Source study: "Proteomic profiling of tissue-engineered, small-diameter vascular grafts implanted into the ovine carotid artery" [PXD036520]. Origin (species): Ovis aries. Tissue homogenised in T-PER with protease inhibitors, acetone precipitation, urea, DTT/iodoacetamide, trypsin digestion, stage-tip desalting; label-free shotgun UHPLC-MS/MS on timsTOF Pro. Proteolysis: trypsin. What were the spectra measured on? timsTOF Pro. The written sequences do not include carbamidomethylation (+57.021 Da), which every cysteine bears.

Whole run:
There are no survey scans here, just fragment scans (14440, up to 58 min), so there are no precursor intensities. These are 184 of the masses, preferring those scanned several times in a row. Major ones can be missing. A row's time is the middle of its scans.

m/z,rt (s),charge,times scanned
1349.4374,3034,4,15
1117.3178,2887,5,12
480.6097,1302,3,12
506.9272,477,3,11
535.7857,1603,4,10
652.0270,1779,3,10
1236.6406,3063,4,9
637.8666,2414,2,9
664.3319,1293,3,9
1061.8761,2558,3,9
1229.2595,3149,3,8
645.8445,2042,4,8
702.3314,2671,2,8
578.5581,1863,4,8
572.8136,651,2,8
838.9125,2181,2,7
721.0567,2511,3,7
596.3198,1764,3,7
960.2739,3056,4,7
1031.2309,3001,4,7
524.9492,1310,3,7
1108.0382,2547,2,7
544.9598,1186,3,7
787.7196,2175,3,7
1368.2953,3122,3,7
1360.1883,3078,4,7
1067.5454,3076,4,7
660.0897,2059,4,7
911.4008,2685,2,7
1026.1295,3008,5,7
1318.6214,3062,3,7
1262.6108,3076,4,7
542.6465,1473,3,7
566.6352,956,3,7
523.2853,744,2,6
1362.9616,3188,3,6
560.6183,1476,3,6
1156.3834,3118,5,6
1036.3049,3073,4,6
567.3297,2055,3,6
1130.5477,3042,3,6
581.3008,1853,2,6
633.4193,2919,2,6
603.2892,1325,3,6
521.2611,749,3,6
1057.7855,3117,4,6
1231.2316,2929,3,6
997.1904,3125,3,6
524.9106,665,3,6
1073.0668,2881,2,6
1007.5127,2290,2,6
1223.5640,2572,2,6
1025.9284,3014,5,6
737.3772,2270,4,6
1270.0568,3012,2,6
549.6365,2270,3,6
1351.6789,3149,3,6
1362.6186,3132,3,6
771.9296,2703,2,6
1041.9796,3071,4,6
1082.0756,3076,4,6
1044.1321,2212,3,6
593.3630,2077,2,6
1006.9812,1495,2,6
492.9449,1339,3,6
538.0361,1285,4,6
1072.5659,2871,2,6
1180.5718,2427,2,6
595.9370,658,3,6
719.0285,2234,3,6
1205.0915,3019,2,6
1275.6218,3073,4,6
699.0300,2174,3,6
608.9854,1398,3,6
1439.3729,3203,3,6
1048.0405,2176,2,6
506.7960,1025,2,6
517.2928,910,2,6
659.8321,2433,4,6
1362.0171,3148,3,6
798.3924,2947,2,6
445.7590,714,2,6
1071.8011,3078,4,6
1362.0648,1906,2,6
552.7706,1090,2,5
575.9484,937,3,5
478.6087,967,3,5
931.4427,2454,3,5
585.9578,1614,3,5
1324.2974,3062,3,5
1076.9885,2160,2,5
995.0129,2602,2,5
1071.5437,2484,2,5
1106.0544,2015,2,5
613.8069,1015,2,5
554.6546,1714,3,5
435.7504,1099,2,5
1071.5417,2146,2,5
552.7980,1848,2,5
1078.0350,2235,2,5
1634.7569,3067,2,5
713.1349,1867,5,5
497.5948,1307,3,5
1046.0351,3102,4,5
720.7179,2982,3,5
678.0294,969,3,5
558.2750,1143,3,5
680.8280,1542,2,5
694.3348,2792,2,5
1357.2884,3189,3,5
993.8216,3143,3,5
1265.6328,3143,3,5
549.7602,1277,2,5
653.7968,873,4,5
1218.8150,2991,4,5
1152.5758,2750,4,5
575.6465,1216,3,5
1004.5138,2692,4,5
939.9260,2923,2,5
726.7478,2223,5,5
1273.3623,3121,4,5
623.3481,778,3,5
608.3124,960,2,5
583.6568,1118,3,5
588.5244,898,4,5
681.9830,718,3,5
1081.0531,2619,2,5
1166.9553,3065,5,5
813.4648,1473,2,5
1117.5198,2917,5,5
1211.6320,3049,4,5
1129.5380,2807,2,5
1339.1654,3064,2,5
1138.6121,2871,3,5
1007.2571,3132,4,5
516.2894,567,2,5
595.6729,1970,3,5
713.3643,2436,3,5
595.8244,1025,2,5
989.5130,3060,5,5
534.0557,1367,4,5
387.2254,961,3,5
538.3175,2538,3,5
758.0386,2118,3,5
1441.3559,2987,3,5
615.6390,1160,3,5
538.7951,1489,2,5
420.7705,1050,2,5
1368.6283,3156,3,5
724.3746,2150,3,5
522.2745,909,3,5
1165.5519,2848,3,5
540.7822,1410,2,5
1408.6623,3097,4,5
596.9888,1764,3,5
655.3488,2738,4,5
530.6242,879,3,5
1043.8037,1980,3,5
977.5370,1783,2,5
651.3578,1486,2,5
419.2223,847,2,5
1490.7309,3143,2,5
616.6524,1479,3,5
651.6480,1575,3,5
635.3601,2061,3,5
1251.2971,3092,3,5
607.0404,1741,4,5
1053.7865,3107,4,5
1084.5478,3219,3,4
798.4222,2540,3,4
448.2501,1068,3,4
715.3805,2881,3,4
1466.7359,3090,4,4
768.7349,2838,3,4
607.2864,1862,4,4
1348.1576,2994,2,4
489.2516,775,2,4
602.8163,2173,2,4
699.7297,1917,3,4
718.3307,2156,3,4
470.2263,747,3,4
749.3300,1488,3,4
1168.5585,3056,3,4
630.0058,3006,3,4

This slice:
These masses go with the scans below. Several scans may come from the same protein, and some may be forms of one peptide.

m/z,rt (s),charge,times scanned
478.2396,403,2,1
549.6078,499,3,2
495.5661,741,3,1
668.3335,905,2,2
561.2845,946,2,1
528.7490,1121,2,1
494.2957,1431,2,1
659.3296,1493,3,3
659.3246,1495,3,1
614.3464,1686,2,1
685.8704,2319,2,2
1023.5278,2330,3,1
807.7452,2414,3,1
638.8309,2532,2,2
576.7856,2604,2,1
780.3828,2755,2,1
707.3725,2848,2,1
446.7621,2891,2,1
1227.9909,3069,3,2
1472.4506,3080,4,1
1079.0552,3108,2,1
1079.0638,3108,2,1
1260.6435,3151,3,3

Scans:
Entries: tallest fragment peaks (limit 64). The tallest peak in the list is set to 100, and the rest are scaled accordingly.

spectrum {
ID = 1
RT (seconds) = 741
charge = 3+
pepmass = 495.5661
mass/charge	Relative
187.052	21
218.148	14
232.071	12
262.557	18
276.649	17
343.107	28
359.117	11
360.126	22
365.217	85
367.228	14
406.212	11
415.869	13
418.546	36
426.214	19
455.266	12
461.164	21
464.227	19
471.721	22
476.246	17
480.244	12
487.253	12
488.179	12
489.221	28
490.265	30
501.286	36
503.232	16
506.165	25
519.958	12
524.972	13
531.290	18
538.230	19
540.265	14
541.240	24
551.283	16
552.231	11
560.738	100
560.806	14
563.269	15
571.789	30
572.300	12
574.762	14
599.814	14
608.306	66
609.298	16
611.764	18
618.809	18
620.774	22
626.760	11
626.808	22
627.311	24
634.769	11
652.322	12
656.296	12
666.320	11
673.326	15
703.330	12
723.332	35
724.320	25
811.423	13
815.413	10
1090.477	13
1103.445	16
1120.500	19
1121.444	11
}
Best hit: CAQ(-17.03)YKKDGADFAK - probable
Assigned peaks:
m/z 560.738: b10^2
m/z 365.217: y3
m/z 608.306: y6
m/z 418.546: y11^3
m/z 723.332: y7
m/z 490.265: y9^2
m/z 571.789: y10^2
m/z 343.107: b3
m/z 506.165: b4
m/z 627.311: y11^2
m/z 426.214: y8^2
m/z 618.809: y11-17^2
m/z 531.290: Q(-17.03)YKK internal
m/z 503.232: b9^2
m/z 551.283: y5
m/z 1103.445: b10-17
m/z 218.148: y2
m/z 480.244: y4
m/z 232.071: b2
m/z 552.231: b10-17^2
m/z 359.117: DGAD internal

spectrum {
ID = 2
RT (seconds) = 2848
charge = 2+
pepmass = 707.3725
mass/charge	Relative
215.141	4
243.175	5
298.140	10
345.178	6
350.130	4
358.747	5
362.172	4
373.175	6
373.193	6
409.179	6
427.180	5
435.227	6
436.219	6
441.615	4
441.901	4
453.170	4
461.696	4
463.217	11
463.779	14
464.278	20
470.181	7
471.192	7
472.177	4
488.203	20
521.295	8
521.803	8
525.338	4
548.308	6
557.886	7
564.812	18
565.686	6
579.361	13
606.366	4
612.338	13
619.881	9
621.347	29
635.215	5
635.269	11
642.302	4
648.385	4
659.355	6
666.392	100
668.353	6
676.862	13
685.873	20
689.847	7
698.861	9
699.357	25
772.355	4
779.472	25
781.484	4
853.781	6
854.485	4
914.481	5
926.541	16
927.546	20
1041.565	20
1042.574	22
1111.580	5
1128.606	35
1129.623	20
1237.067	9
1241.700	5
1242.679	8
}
Best hit: (+43.01)-ELSDFISYLKR - probable
Assigned peaks:
m/z 666.392: y5
m/z 1128.606: y9
m/z 621.347: y10^2
m/z 779.472: y6
m/z 1042.574: y8+i
m/z 488.203: b4
m/z 1041.565: y8
m/z 564.812: y9^2
m/z 926.541: y7
m/z 463.779: y7^2
m/z 579.361: y4
m/z 612.338: y10-18^2
m/z 635.269: b5
m/z 463.217: LSDF internal
m/z 698.861: precursor-17^2
m/z 521.295: y8^2
m/z 470.181: b4-18
m/z 373.175: b3
m/z 345.178: a3
m/z 1111.580: y9-17
m/z 1241.700: y10
m/z 648.385: y5-18

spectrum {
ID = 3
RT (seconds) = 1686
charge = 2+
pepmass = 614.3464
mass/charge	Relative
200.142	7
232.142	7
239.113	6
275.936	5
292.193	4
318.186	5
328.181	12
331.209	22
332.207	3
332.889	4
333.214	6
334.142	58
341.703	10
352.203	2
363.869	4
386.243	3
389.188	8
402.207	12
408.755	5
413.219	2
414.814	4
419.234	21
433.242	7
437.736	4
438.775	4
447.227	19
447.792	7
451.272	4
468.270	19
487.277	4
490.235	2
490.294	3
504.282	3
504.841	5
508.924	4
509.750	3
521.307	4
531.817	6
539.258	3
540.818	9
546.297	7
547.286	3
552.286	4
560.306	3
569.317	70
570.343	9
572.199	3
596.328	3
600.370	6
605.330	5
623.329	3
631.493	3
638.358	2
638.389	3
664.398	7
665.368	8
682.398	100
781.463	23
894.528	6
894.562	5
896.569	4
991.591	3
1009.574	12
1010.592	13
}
Best hit: FADLVLTHVGR - confident
Assigned peaks:
m/z 682.398: y6
m/z 569.317: y5
m/z 334.142: b3
m/z 781.463: y7
m/z 331.209: y3
m/z 419.234: a4
m/z 447.227: b4
m/z 468.270: y4
m/z 1009.574: y9
m/z 341.703: y6^2
m/z 540.818: y10^2
m/z 665.368: y6-17
m/z 546.297: b5
m/z 664.398: y6-18
m/z 232.142: y2
m/z 531.817: y10-18^2
m/z 894.562: y8
m/z 605.330: precursor-18^2
m/z 552.286: y5-17
m/z 451.272: VLTH internal
m/z 438.775: y8-18^2
m/z 991.591: y9-18

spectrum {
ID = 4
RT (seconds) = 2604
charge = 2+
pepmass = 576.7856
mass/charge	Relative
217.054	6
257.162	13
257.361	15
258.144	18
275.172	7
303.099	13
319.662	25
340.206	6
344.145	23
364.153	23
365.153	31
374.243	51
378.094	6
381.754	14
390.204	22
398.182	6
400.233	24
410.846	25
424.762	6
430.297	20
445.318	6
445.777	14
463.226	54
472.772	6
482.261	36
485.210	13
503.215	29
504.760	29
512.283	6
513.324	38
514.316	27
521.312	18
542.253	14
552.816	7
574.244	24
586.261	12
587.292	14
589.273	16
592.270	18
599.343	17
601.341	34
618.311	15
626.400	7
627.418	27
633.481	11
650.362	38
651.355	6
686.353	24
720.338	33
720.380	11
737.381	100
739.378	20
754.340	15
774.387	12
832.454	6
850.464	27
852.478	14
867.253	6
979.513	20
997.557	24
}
Best hit: (+42.01)-MELSEFVQK - confident
Assigned peaks:
m/z 737.381: y6
m/z 374.243: y3
m/z 650.362: y5
m/z 503.215: b4
m/z 850.464: y7
m/z 364.153: SEF internal
m/z 979.513: y8
m/z 258.144: y2-17
m/z 521.312: y4
m/z 257.162: y2-18
m/z 303.099: b2
m/z 485.210: b4-18
m/z 275.172: y2
m/z 398.182: b3-18
m/z 832.454: y7-18

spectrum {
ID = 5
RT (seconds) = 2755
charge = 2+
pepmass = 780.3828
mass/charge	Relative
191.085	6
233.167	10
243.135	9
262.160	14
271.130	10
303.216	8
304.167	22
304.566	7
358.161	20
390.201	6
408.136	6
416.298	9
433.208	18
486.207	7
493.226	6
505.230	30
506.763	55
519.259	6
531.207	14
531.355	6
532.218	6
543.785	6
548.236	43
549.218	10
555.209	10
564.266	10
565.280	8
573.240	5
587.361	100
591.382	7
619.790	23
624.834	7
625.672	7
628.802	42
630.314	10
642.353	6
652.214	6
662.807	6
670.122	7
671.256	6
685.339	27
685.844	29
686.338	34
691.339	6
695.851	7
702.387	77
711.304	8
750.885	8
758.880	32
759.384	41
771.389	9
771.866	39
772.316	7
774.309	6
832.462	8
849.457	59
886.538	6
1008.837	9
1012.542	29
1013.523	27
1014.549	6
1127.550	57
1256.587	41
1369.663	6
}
Best hit: (+43.01)-FLEDYFDGNLKR - probable
Assigned peaks:
m/z 587.361: y5
m/z 702.387: y6
m/z 849.457: y7
m/z 1127.550: y9
m/z 506.763: y8^2
m/z 548.236: b4
m/z 628.802: y10^2
m/z 1256.587: y10
m/z 771.866: precursor-17^2
m/z 685.844: y11^2+i
m/z 685.339: y11^2
m/z 619.790: y10-18^2
m/z 304.167: b2
m/z 358.161: LED internal
m/z 433.208: b3
m/z 555.209: EDYF internal
m/z 243.135: LE internal
m/z 416.298: y3
m/z 303.216: y2
m/z 711.304: b5
m/z 191.085: b1
m/z 1369.663: y11

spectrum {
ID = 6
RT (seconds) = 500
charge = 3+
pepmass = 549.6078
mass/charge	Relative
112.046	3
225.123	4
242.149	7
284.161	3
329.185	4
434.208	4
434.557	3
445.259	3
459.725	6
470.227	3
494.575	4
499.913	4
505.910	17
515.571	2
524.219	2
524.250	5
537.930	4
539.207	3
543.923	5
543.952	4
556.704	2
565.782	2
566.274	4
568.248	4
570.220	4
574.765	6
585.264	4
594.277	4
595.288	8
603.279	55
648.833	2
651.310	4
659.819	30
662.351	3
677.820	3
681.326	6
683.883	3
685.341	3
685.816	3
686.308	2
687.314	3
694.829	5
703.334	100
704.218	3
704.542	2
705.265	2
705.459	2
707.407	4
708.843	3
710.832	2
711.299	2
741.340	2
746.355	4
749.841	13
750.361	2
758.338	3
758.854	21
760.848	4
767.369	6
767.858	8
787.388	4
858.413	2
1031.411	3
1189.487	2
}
Best hit: LQSIGTENTEENRR - confident
Assigned peaks:
m/z 703.334: y5
m/z 603.279: y10^2
m/z 659.819: y11^2
m/z 758.854: y13-17^2
m/z 242.149: b2
m/z 574.765: y9^2
m/z 459.725: y7^2
m/z 767.369: y13^2
m/z 524.250: y8^2
m/z 694.829: y12-17^2
m/z 543.923: precursor-17^3
m/z 651.310: y11-17^2
m/z 594.277: y10-18^2
m/z 225.123: b2-17
m/z 329.185: b3
m/z 445.259: y3
m/z 685.341: y5-18

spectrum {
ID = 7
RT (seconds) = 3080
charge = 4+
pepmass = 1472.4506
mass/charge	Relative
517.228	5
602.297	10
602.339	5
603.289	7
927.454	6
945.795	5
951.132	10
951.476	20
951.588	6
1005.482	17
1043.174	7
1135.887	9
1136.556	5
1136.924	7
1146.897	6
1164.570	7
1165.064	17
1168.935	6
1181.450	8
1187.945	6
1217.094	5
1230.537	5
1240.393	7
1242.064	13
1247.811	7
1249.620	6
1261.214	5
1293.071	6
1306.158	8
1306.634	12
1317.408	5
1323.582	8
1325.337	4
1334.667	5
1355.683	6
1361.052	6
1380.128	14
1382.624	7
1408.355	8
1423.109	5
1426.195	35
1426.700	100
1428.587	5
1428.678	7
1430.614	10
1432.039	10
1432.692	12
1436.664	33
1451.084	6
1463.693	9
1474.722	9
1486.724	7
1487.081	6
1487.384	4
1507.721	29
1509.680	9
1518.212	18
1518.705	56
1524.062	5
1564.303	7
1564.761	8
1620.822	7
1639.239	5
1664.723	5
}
Best hit: no peptide assigned

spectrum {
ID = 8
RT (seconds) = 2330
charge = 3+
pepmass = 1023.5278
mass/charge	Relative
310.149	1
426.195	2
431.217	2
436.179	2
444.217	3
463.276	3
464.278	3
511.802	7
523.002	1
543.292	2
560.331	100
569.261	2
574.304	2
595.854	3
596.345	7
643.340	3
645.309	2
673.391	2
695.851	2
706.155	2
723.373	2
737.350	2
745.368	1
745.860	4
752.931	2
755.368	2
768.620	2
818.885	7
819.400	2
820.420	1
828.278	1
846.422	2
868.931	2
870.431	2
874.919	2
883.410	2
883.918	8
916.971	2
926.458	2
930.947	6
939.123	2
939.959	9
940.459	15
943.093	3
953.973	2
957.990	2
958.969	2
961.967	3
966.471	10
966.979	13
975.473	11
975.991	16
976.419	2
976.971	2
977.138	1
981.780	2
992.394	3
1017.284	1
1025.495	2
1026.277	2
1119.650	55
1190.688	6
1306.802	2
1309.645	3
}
Best hit: THAAGTPSEPSATVTVEELAPPPAPTLTVAR - possible
Assigned peaks:
m/z 560.331: y11^2
m/z 1119.650: y11
m/z 940.459: b19^2+i
m/z 966.979: b20-18^2+i
m/z 975.473: b20^2
m/z 966.471: b20-18^2
m/z 939.959: b19^2
m/z 818.885: b17^2
m/z 511.802: y10^2
m/z 1190.688: y12
m/z 930.947: b19-18^2
m/z 595.854: y12^2
m/z 463.276: y9^2
m/z 883.410: b18^2
m/z 645.309: b14-18^2
m/z 310.149: b3
m/z 745.368: b16-18^2

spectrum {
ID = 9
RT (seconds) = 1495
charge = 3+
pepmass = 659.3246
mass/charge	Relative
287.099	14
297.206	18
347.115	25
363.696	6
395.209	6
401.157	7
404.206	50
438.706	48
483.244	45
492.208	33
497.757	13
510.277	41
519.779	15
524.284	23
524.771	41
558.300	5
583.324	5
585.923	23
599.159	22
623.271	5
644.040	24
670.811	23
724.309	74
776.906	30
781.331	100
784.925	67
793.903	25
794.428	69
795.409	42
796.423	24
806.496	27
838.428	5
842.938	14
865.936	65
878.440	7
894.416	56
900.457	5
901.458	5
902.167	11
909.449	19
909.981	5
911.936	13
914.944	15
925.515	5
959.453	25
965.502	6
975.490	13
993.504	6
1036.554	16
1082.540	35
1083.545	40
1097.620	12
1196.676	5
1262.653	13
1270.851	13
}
Best hit: ASSGSPARPATVLGTMEMGR - probable
Assigned peaks:
m/z 781.331: y7
m/z 724.309: y6
m/z 865.936: y17^2
m/z 894.416: y8
m/z 438.706: y8-18^2
m/z 483.244: b11-18^2
m/z 1083.545: b12+i
m/z 1082.540: b12
m/z 793.903: y15^2
m/z 909.449: y18^2
m/z 623.271: y5
m/z 900.457: y18-18^2

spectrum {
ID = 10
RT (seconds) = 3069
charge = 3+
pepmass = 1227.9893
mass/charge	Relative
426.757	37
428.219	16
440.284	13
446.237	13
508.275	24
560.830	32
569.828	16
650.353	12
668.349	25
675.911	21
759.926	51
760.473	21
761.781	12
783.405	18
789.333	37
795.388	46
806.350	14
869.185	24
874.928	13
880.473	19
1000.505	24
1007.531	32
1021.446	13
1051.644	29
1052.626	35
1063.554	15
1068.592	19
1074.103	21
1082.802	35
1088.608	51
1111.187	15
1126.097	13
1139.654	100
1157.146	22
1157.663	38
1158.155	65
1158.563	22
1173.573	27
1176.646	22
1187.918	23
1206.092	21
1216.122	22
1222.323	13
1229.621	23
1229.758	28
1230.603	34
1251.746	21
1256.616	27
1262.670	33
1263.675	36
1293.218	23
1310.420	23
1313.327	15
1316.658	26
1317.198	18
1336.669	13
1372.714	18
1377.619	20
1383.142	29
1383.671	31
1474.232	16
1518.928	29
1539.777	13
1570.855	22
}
Best hit: DSAPAELVLSDGTLPAPELSAEPAVLSPTPGALVQLR - possible
Assigned peaks:
m/z 560.830: y11-18^2
m/z 1518.928: y15
m/z 1051.644: y10
m/z 1256.616: b13
m/z 1157.146: y23^2
m/z 1251.746: y12
m/z 675.911: y13^2
m/z 569.828: y11^2
m/z 1222.323: precursor-17^3

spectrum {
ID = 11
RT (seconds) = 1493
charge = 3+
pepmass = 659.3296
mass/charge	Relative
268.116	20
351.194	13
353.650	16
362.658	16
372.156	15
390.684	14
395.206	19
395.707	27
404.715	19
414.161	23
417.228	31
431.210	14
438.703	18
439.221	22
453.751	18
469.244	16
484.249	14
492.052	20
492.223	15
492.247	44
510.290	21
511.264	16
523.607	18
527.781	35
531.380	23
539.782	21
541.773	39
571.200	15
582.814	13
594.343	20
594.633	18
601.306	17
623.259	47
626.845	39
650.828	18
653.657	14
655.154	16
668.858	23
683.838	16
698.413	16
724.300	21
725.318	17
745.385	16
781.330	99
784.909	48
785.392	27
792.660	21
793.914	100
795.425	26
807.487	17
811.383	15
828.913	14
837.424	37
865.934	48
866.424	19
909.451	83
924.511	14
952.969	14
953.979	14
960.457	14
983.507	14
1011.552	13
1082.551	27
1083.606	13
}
Same precursor as scan 9 and at about the same time. Recurring here: scan 9's b12, y5, y6, y7, y15^2, y17^2 and y18^2.
Best hit: ASSGSPARPATVLGTMEMGR - confident
Assigned peaks:
m/z 793.914: y15^2
m/z 781.330: y7
m/z 909.451: y18^2
m/z 865.934: y17^2
m/z 784.909: y15-18^2
m/z 623.259: y5
m/z 492.247: b11^2
m/z 626.845: b14^2
m/z 541.773: b12^2
m/z 837.424: y16^2
m/z 785.392: y15-17^2
m/z 1082.551: b12
m/z 668.858: b15-17^2
m/z 724.300: y6
m/z 438.703: y8-18^2
m/z 362.658: y6^2
m/z 353.650: y6-18^2
m/z 745.385: y14^2
m/z 492.223: y4
m/z 372.156: b5-18
m/z 952.969: y19^2
m/z 653.657: precursor-17^3
m/z 828.913: y16-17^2
m/z 983.507: b11

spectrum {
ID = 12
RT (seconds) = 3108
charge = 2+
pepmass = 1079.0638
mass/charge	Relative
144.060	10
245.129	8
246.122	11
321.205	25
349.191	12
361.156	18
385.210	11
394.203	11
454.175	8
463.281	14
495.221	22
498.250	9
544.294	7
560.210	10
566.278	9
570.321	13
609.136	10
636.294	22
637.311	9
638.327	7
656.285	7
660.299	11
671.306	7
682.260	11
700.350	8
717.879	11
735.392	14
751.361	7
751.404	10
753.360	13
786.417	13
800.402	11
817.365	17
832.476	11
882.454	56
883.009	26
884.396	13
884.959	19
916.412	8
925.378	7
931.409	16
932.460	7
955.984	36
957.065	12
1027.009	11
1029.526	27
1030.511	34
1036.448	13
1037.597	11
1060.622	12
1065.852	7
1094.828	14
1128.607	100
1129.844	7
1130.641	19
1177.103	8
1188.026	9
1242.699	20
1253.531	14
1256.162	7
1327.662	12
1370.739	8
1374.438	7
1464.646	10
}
Best hit: FVFPFDYLPAEQLCLVAK - probable
Assigned peaks:
m/z 1128.607: y10
m/z 882.454: y15^2
m/z 955.984: y16^2
m/z 1029.526: b8
m/z 753.360: b6
m/z 751.404: y13-18^2
m/z 916.412: b7
m/z 638.327: b5

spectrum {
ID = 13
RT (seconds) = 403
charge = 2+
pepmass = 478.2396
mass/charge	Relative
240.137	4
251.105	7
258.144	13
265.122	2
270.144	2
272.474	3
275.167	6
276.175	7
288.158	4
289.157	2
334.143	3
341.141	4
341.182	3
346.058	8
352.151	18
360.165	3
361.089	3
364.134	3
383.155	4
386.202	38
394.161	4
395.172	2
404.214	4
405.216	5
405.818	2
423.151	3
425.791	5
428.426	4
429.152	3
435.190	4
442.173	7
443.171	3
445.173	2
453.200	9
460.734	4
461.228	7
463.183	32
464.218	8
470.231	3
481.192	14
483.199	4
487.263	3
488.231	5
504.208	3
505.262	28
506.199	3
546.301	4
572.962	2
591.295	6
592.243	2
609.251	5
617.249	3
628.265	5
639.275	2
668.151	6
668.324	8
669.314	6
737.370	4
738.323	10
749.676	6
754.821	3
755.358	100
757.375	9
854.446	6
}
Best hit: TVSYTEQK - confident
Assigned peaks:
m/z 755.358: y6
m/z 386.202: y3-18
m/z 505.262: y4
m/z 352.151: SYT internal
m/z 481.192: SYTE internal
m/z 258.144: y2-17
m/z 738.323: y6-17
m/z 668.324: y5
m/z 488.231: y4-17
m/z 288.158: b3
m/z 404.214: y3
m/z 394.161: YTE internal
m/z 270.144: b3-18

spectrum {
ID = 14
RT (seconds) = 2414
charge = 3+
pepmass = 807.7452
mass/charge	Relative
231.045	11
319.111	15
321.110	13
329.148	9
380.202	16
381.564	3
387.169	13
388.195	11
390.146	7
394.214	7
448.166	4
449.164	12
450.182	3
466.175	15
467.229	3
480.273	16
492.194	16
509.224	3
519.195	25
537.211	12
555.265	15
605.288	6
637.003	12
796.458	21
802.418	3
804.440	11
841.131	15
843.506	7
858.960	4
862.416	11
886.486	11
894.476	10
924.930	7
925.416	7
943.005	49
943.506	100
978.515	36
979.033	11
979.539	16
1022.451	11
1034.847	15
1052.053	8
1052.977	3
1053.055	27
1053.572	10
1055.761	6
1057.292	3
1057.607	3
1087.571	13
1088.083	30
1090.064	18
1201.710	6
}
Best hit: SCAFAPADVTSEKDVQAALTLAR - probable
Assigned peaks:
m/z 943.506: y18^2+i
m/z 943.005: y18^2
m/z 978.515: y19^2
m/z 519.195: b5-18
m/z 466.175: b4
m/z 319.111: b3
m/z 1087.571: y21^2
m/z 537.211: b5
m/z 894.476: y17^2
m/z 1052.053: y20^2
m/z 924.930: b18^2
m/z 843.506: y8
m/z 448.166: b4-18
m/z 858.960: y16^2
m/z 450.182: CAFA internal
m/z 1057.607: y10

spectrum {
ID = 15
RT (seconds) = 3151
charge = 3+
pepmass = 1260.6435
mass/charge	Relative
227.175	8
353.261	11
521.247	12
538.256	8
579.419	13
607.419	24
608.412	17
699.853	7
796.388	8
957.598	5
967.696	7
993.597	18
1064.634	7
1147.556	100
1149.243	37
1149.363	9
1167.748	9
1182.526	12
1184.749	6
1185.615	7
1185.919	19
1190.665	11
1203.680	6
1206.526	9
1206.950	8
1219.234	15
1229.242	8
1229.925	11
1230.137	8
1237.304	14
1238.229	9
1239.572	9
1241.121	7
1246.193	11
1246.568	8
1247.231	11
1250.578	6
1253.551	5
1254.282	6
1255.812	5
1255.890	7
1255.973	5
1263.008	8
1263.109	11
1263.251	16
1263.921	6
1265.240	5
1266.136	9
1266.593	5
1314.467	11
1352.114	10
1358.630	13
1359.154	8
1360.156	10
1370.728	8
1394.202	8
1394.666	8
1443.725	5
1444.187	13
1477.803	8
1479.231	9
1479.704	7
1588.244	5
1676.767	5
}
Best hit: ILIPGISEAVAPVTEEELELYDKIDFDLEEYAR - probable
Assigned peaks:
m/z 1147.556: y30^3
m/z 607.419: b6
m/z 993.597: b10
m/z 1358.630: y22^2
m/z 579.419: a6
m/z 1479.231: y25^2
m/z 538.256: y4
m/z 227.175: b2
m/z 699.853: y11^2
m/z 1064.634: b11
m/z 1443.725: y24^2
m/z 1676.767: y13
m/z 1253.551: y10-17

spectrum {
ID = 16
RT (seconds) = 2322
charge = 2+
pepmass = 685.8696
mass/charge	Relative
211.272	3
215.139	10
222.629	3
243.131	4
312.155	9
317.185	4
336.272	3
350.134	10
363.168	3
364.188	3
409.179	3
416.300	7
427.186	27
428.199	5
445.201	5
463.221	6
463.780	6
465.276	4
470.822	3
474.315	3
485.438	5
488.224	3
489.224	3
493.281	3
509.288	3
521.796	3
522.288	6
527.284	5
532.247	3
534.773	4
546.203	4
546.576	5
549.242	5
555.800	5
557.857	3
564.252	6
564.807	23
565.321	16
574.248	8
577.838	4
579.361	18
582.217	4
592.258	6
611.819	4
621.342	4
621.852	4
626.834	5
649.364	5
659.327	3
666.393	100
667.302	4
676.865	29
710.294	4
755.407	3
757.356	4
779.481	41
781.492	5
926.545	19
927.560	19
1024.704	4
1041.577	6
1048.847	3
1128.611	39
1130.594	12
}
Against scan 2, the neutral mass is about 43.01 Da lighter. Recurring here: scan 2's y5, y6, y7, y7^2, y8, y9, y9^2 and y10^2. Moved by the same mass: scan 2's b4 to 445.201, b5 to 592.258.
Best hit: ELSDFISYLKR - confident
Assigned peaks:
m/z 666.393: y5
m/z 779.481: y6
m/z 1128.611: y9
m/z 676.865: precursor-18^2
m/z 427.186: b4-18
m/z 564.807: y9^2
m/z 926.545: y7
m/z 579.361: y4
m/z 215.139: a2
m/z 350.134: SDF internal
m/z 312.155: b3-18
m/z 574.248: b5-18
m/z 416.300: y3
m/z 463.780: y7^2
m/z 592.258: b5
m/z 463.221: LSDF internal
m/z 1041.577: y8
m/z 649.364: y5-17
m/z 445.201: b4
m/z 555.800: y9-18^2
m/z 243.131: b2
m/z 621.342: y10^2
m/z 364.188: ISY internal

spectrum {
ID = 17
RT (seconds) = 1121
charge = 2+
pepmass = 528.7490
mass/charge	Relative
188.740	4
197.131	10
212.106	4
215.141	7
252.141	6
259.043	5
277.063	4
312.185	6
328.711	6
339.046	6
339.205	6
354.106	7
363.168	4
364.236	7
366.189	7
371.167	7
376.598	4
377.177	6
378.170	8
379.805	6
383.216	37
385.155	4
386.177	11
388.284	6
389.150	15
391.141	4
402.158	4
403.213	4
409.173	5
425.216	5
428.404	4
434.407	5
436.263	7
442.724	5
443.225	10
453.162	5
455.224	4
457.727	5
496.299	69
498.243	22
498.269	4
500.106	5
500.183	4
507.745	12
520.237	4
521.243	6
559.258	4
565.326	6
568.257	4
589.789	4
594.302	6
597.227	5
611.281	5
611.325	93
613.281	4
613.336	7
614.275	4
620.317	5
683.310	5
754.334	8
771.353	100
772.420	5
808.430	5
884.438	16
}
Best hit: AKM(+15.99)PDDHAR - probable
Assigned peaks:
m/z 383.216: y3
m/z 498.243: y4
m/z 366.189: y3-17
m/z 520.237: precursor-17^2
m/z 613.281: y5
m/z 559.258: b5

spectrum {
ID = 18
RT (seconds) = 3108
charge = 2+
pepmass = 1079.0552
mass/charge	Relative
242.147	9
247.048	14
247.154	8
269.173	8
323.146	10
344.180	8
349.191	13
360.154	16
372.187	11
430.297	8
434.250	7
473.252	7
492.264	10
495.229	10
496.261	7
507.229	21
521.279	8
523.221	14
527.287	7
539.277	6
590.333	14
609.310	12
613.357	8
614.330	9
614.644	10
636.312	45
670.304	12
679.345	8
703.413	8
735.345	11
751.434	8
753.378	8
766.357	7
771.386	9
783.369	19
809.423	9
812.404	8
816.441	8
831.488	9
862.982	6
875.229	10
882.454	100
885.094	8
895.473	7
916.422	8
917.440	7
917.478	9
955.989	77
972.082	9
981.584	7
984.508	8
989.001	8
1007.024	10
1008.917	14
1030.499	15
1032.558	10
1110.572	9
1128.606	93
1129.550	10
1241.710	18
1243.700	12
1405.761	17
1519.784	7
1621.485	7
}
The same precursor as scan 12 and at about the same time. The peaks in common include that scan's b7, y10, y15^2 and y16^2.
Best hit: FVFPFDYLPAEQLCLVAK - confident
Assigned peaks:
m/z 882.454: y15^2
m/z 1128.606: y10
m/z 955.989: y16^2
m/z 360.154: PFD internal
m/z 523.221: PFDY internal
m/z 590.333: y5
m/z 735.345: b6-18
m/z 430.297: y4
m/z 916.422: b7
m/z 703.413: y6
m/z 473.252: b4-18
m/z 1519.784: y13

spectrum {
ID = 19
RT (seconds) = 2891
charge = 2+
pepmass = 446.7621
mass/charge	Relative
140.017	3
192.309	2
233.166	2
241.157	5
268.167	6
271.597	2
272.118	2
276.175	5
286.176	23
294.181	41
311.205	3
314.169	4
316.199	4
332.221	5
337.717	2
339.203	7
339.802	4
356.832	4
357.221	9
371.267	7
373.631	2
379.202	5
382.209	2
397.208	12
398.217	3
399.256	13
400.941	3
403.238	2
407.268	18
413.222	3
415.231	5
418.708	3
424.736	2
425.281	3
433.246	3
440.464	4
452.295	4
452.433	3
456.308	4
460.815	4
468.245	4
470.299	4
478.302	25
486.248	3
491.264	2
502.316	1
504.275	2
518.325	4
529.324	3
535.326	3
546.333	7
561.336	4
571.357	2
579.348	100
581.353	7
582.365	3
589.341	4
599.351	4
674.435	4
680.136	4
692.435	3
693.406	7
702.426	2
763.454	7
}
Best hit: (+42.01)-SALTALFK - confident
Assigned peaks:
m/z 579.348: y5
m/z 294.181: y2
m/z 478.302: y4
m/z 286.176: a3
m/z 407.268: y3
m/z 397.208: b4-18
m/z 468.245: b5-18
m/z 561.336: y5-18
m/z 599.351: b6
m/z 674.435: y6-18
m/z 314.169: b3
m/z 486.248: b5
m/z 692.435: y6
m/z 433.246: TALF internal
m/z 337.717: y6-18^2

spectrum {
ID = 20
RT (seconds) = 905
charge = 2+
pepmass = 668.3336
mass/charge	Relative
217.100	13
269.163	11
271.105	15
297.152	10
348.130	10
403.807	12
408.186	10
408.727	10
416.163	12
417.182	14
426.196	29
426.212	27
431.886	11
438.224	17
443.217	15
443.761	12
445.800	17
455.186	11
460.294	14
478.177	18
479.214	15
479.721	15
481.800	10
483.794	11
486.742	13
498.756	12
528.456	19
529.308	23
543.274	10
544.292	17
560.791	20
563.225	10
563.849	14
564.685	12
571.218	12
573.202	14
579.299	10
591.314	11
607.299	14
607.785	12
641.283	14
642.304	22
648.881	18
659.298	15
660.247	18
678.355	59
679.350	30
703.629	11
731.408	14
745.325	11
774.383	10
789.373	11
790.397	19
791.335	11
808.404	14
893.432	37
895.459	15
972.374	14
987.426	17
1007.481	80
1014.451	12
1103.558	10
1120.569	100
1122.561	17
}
Best hit: SQLNSQSMEIAK - probable
Assigned peaks:
m/z 1120.569: y10
m/z 1007.481: y9
m/z 678.355: y6
m/z 893.432: y8
m/z 426.196: b4-17
m/z 560.791: y10^2
m/z 438.224: y8-18^2
m/z 987.426: b9-18
m/z 443.217: b4
m/z 641.283: b6-17
m/z 591.314: y5
m/z 789.373: y7-17
m/z 1103.558: y10-17

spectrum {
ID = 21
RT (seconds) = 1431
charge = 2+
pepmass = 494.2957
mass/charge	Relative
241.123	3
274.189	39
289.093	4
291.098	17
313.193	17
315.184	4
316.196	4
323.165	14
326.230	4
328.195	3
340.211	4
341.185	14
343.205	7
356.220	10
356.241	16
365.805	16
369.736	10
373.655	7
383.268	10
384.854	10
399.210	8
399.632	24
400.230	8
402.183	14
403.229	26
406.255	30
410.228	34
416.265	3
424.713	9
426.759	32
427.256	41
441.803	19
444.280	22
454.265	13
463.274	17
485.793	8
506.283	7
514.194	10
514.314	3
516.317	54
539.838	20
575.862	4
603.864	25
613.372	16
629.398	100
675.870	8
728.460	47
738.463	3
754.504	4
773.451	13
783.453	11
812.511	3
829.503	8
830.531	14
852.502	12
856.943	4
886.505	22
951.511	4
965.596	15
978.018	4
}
Best hit: TGTVLLEVR - confident
Assigned peaks:
m/z 629.398: y5
m/z 516.317: y4
m/z 728.460: y6
m/z 274.189: y2
m/z 406.255: y7-18^2
m/z 403.229: y3
m/z 341.185: b4-18
m/z 454.265: b5-18
m/z 356.220: y6-17^2
m/z 829.503: y7

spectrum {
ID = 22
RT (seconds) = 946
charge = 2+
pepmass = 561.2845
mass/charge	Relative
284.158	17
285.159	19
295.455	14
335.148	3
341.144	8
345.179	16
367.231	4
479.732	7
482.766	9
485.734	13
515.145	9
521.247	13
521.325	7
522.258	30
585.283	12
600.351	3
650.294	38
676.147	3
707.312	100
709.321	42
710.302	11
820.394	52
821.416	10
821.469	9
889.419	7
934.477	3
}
Best hit: STIIGESVCR - confident
Assigned peaks:
m/z 707.312: y6
m/z 820.394: y7
m/z 650.294: y5
m/z 284.158: b3-18
m/z 521.247: y4
m/z 335.148: y2

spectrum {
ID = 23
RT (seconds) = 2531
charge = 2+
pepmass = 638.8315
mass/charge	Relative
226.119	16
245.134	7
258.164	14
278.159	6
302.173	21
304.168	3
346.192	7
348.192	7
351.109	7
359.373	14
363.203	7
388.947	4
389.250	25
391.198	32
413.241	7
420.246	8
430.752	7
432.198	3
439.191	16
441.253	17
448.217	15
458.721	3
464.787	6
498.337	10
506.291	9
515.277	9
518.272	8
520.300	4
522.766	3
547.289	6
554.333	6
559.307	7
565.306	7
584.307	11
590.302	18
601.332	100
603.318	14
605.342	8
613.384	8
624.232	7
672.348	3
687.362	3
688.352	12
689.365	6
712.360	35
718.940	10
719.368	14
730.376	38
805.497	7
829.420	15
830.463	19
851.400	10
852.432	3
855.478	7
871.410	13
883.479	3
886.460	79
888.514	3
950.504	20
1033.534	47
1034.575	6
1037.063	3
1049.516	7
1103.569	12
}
Best hit: (+43.01)-TVFGVEPDLTR - probable
Assigned peaks:
m/z 601.332: y5
m/z 886.460: y8
m/z 1033.534: y9
m/z 730.376: y6
m/z 712.360: y6-18
m/z 391.198: b3
m/z 389.250: y3
m/z 226.119: b2-18
m/z 448.217: b4
m/z 584.307: y5-17
m/z 363.203: a3
m/z 547.289: b5
m/z 304.168: VFG internal

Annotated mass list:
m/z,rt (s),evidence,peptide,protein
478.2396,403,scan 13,TVSYTEQK,PDIA3
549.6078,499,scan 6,LQSIGTENTEENRR,Fructose-bisphosphate aldolase (A0A835ZJZ2)
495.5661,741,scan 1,CAQ(-17.03)YKKDGADFAK,Fructose-bisphosphate aldolase (A0A835ZJZ2)
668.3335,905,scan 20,SQLNSQSMEIAK,USO1
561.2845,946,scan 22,STIIGESVCR,RARS1
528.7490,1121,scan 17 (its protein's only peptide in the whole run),AKM(+15.99)PDDHAR,Tetratricopeptide repeat protein 17 (A0A6P7EWB7) (rests on one peptide)
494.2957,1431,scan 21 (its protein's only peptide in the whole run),TGTVLLEVR,FASN (rests on one peptide)
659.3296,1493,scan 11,ASSGSPARPATVLGTMEMGR,NADP-dependent oxidoreductase domain-containing protein (A0A836D9G0)
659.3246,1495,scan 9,ASSGSPARPATVLGTMEMGR,NADP-dependent oxidoreductase domain-containing protein (A0A836D9G0)
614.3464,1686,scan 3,FADLVLTHVGR,Ig-like domain-containing protein (A0A836CZR9)
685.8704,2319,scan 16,ELSDFISYLKR,PDIA3
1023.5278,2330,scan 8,THAAGTPSEPSATVTVEELAPPPAPTLTVAR (uncertain),"Ig-like domain-containing protein (A0A836CZR9), if the peptide is right"
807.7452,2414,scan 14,SCAFAPADVTSEKDVQAALTLAR,3-hydroxyacyl-CoA dehydrogenase type-2 (A0A836CP05)
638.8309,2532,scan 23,(+43.01)-TVFGVEPDLTR,Cytosolic non-specific dipeptidase (A0A835ZNK0)
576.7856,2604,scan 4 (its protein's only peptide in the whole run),(+42.01)-MELSEFVQK,COMM domain-containing protein 3 (A0A6P3EIJ1) (rests on one peptide)
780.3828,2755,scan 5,(+43.01)-FLEDYFDGNLKR,PDIA3
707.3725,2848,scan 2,(+43.01)-ELSDFISYLKR,PDIA3
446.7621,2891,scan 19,(+42.01)-SALTALFK,Cytosolic non-specific dipeptidase (A0A835ZNK0)
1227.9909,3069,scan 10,DSAPAELVLSDGTLPAPELSAEPAVLSPTPGALVQLR (uncertain),"Ig-like domain-containing protein (A0A836CZR9), if the peptide is right"
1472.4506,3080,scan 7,not assigned,-
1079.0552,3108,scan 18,FVFPFDYLPAEQLCLVAK,Myoferlin (A0A835ZJN5)
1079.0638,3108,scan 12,FVFPFDYLPAEQLCLVAK,Myoferlin (A0A835ZJN5)
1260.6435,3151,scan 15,ILIPGISEAVAPVTEEELELYDKIDFDLEEYAR,Cytosolic non-specific dipeptidase (A0A835ZNK0)

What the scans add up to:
- Scans 1 and 6: 2 peptides of Fructose-bisphosphate aldolase (JEQ12_012484, A0A835ZJZ2). These scans cover residues 210-223 and 301-313 of its 530 residues.
- Scans 2, 5, 13 and 16: 3 peptides of Protein disulfide isomerase family A member 3 (PDIA3, A0AC11CY82). These scans cover residues 219-226, 352-363 and 479-489 of its 512 residues.
- Scans 15, 19 and 23: 3 peptides of Cytosolic non-specific dipeptidase (JEQ12_011836, A0A835ZNK0). These scans cover residues 2-9, 257-289 and 403-413 of its 475 residues.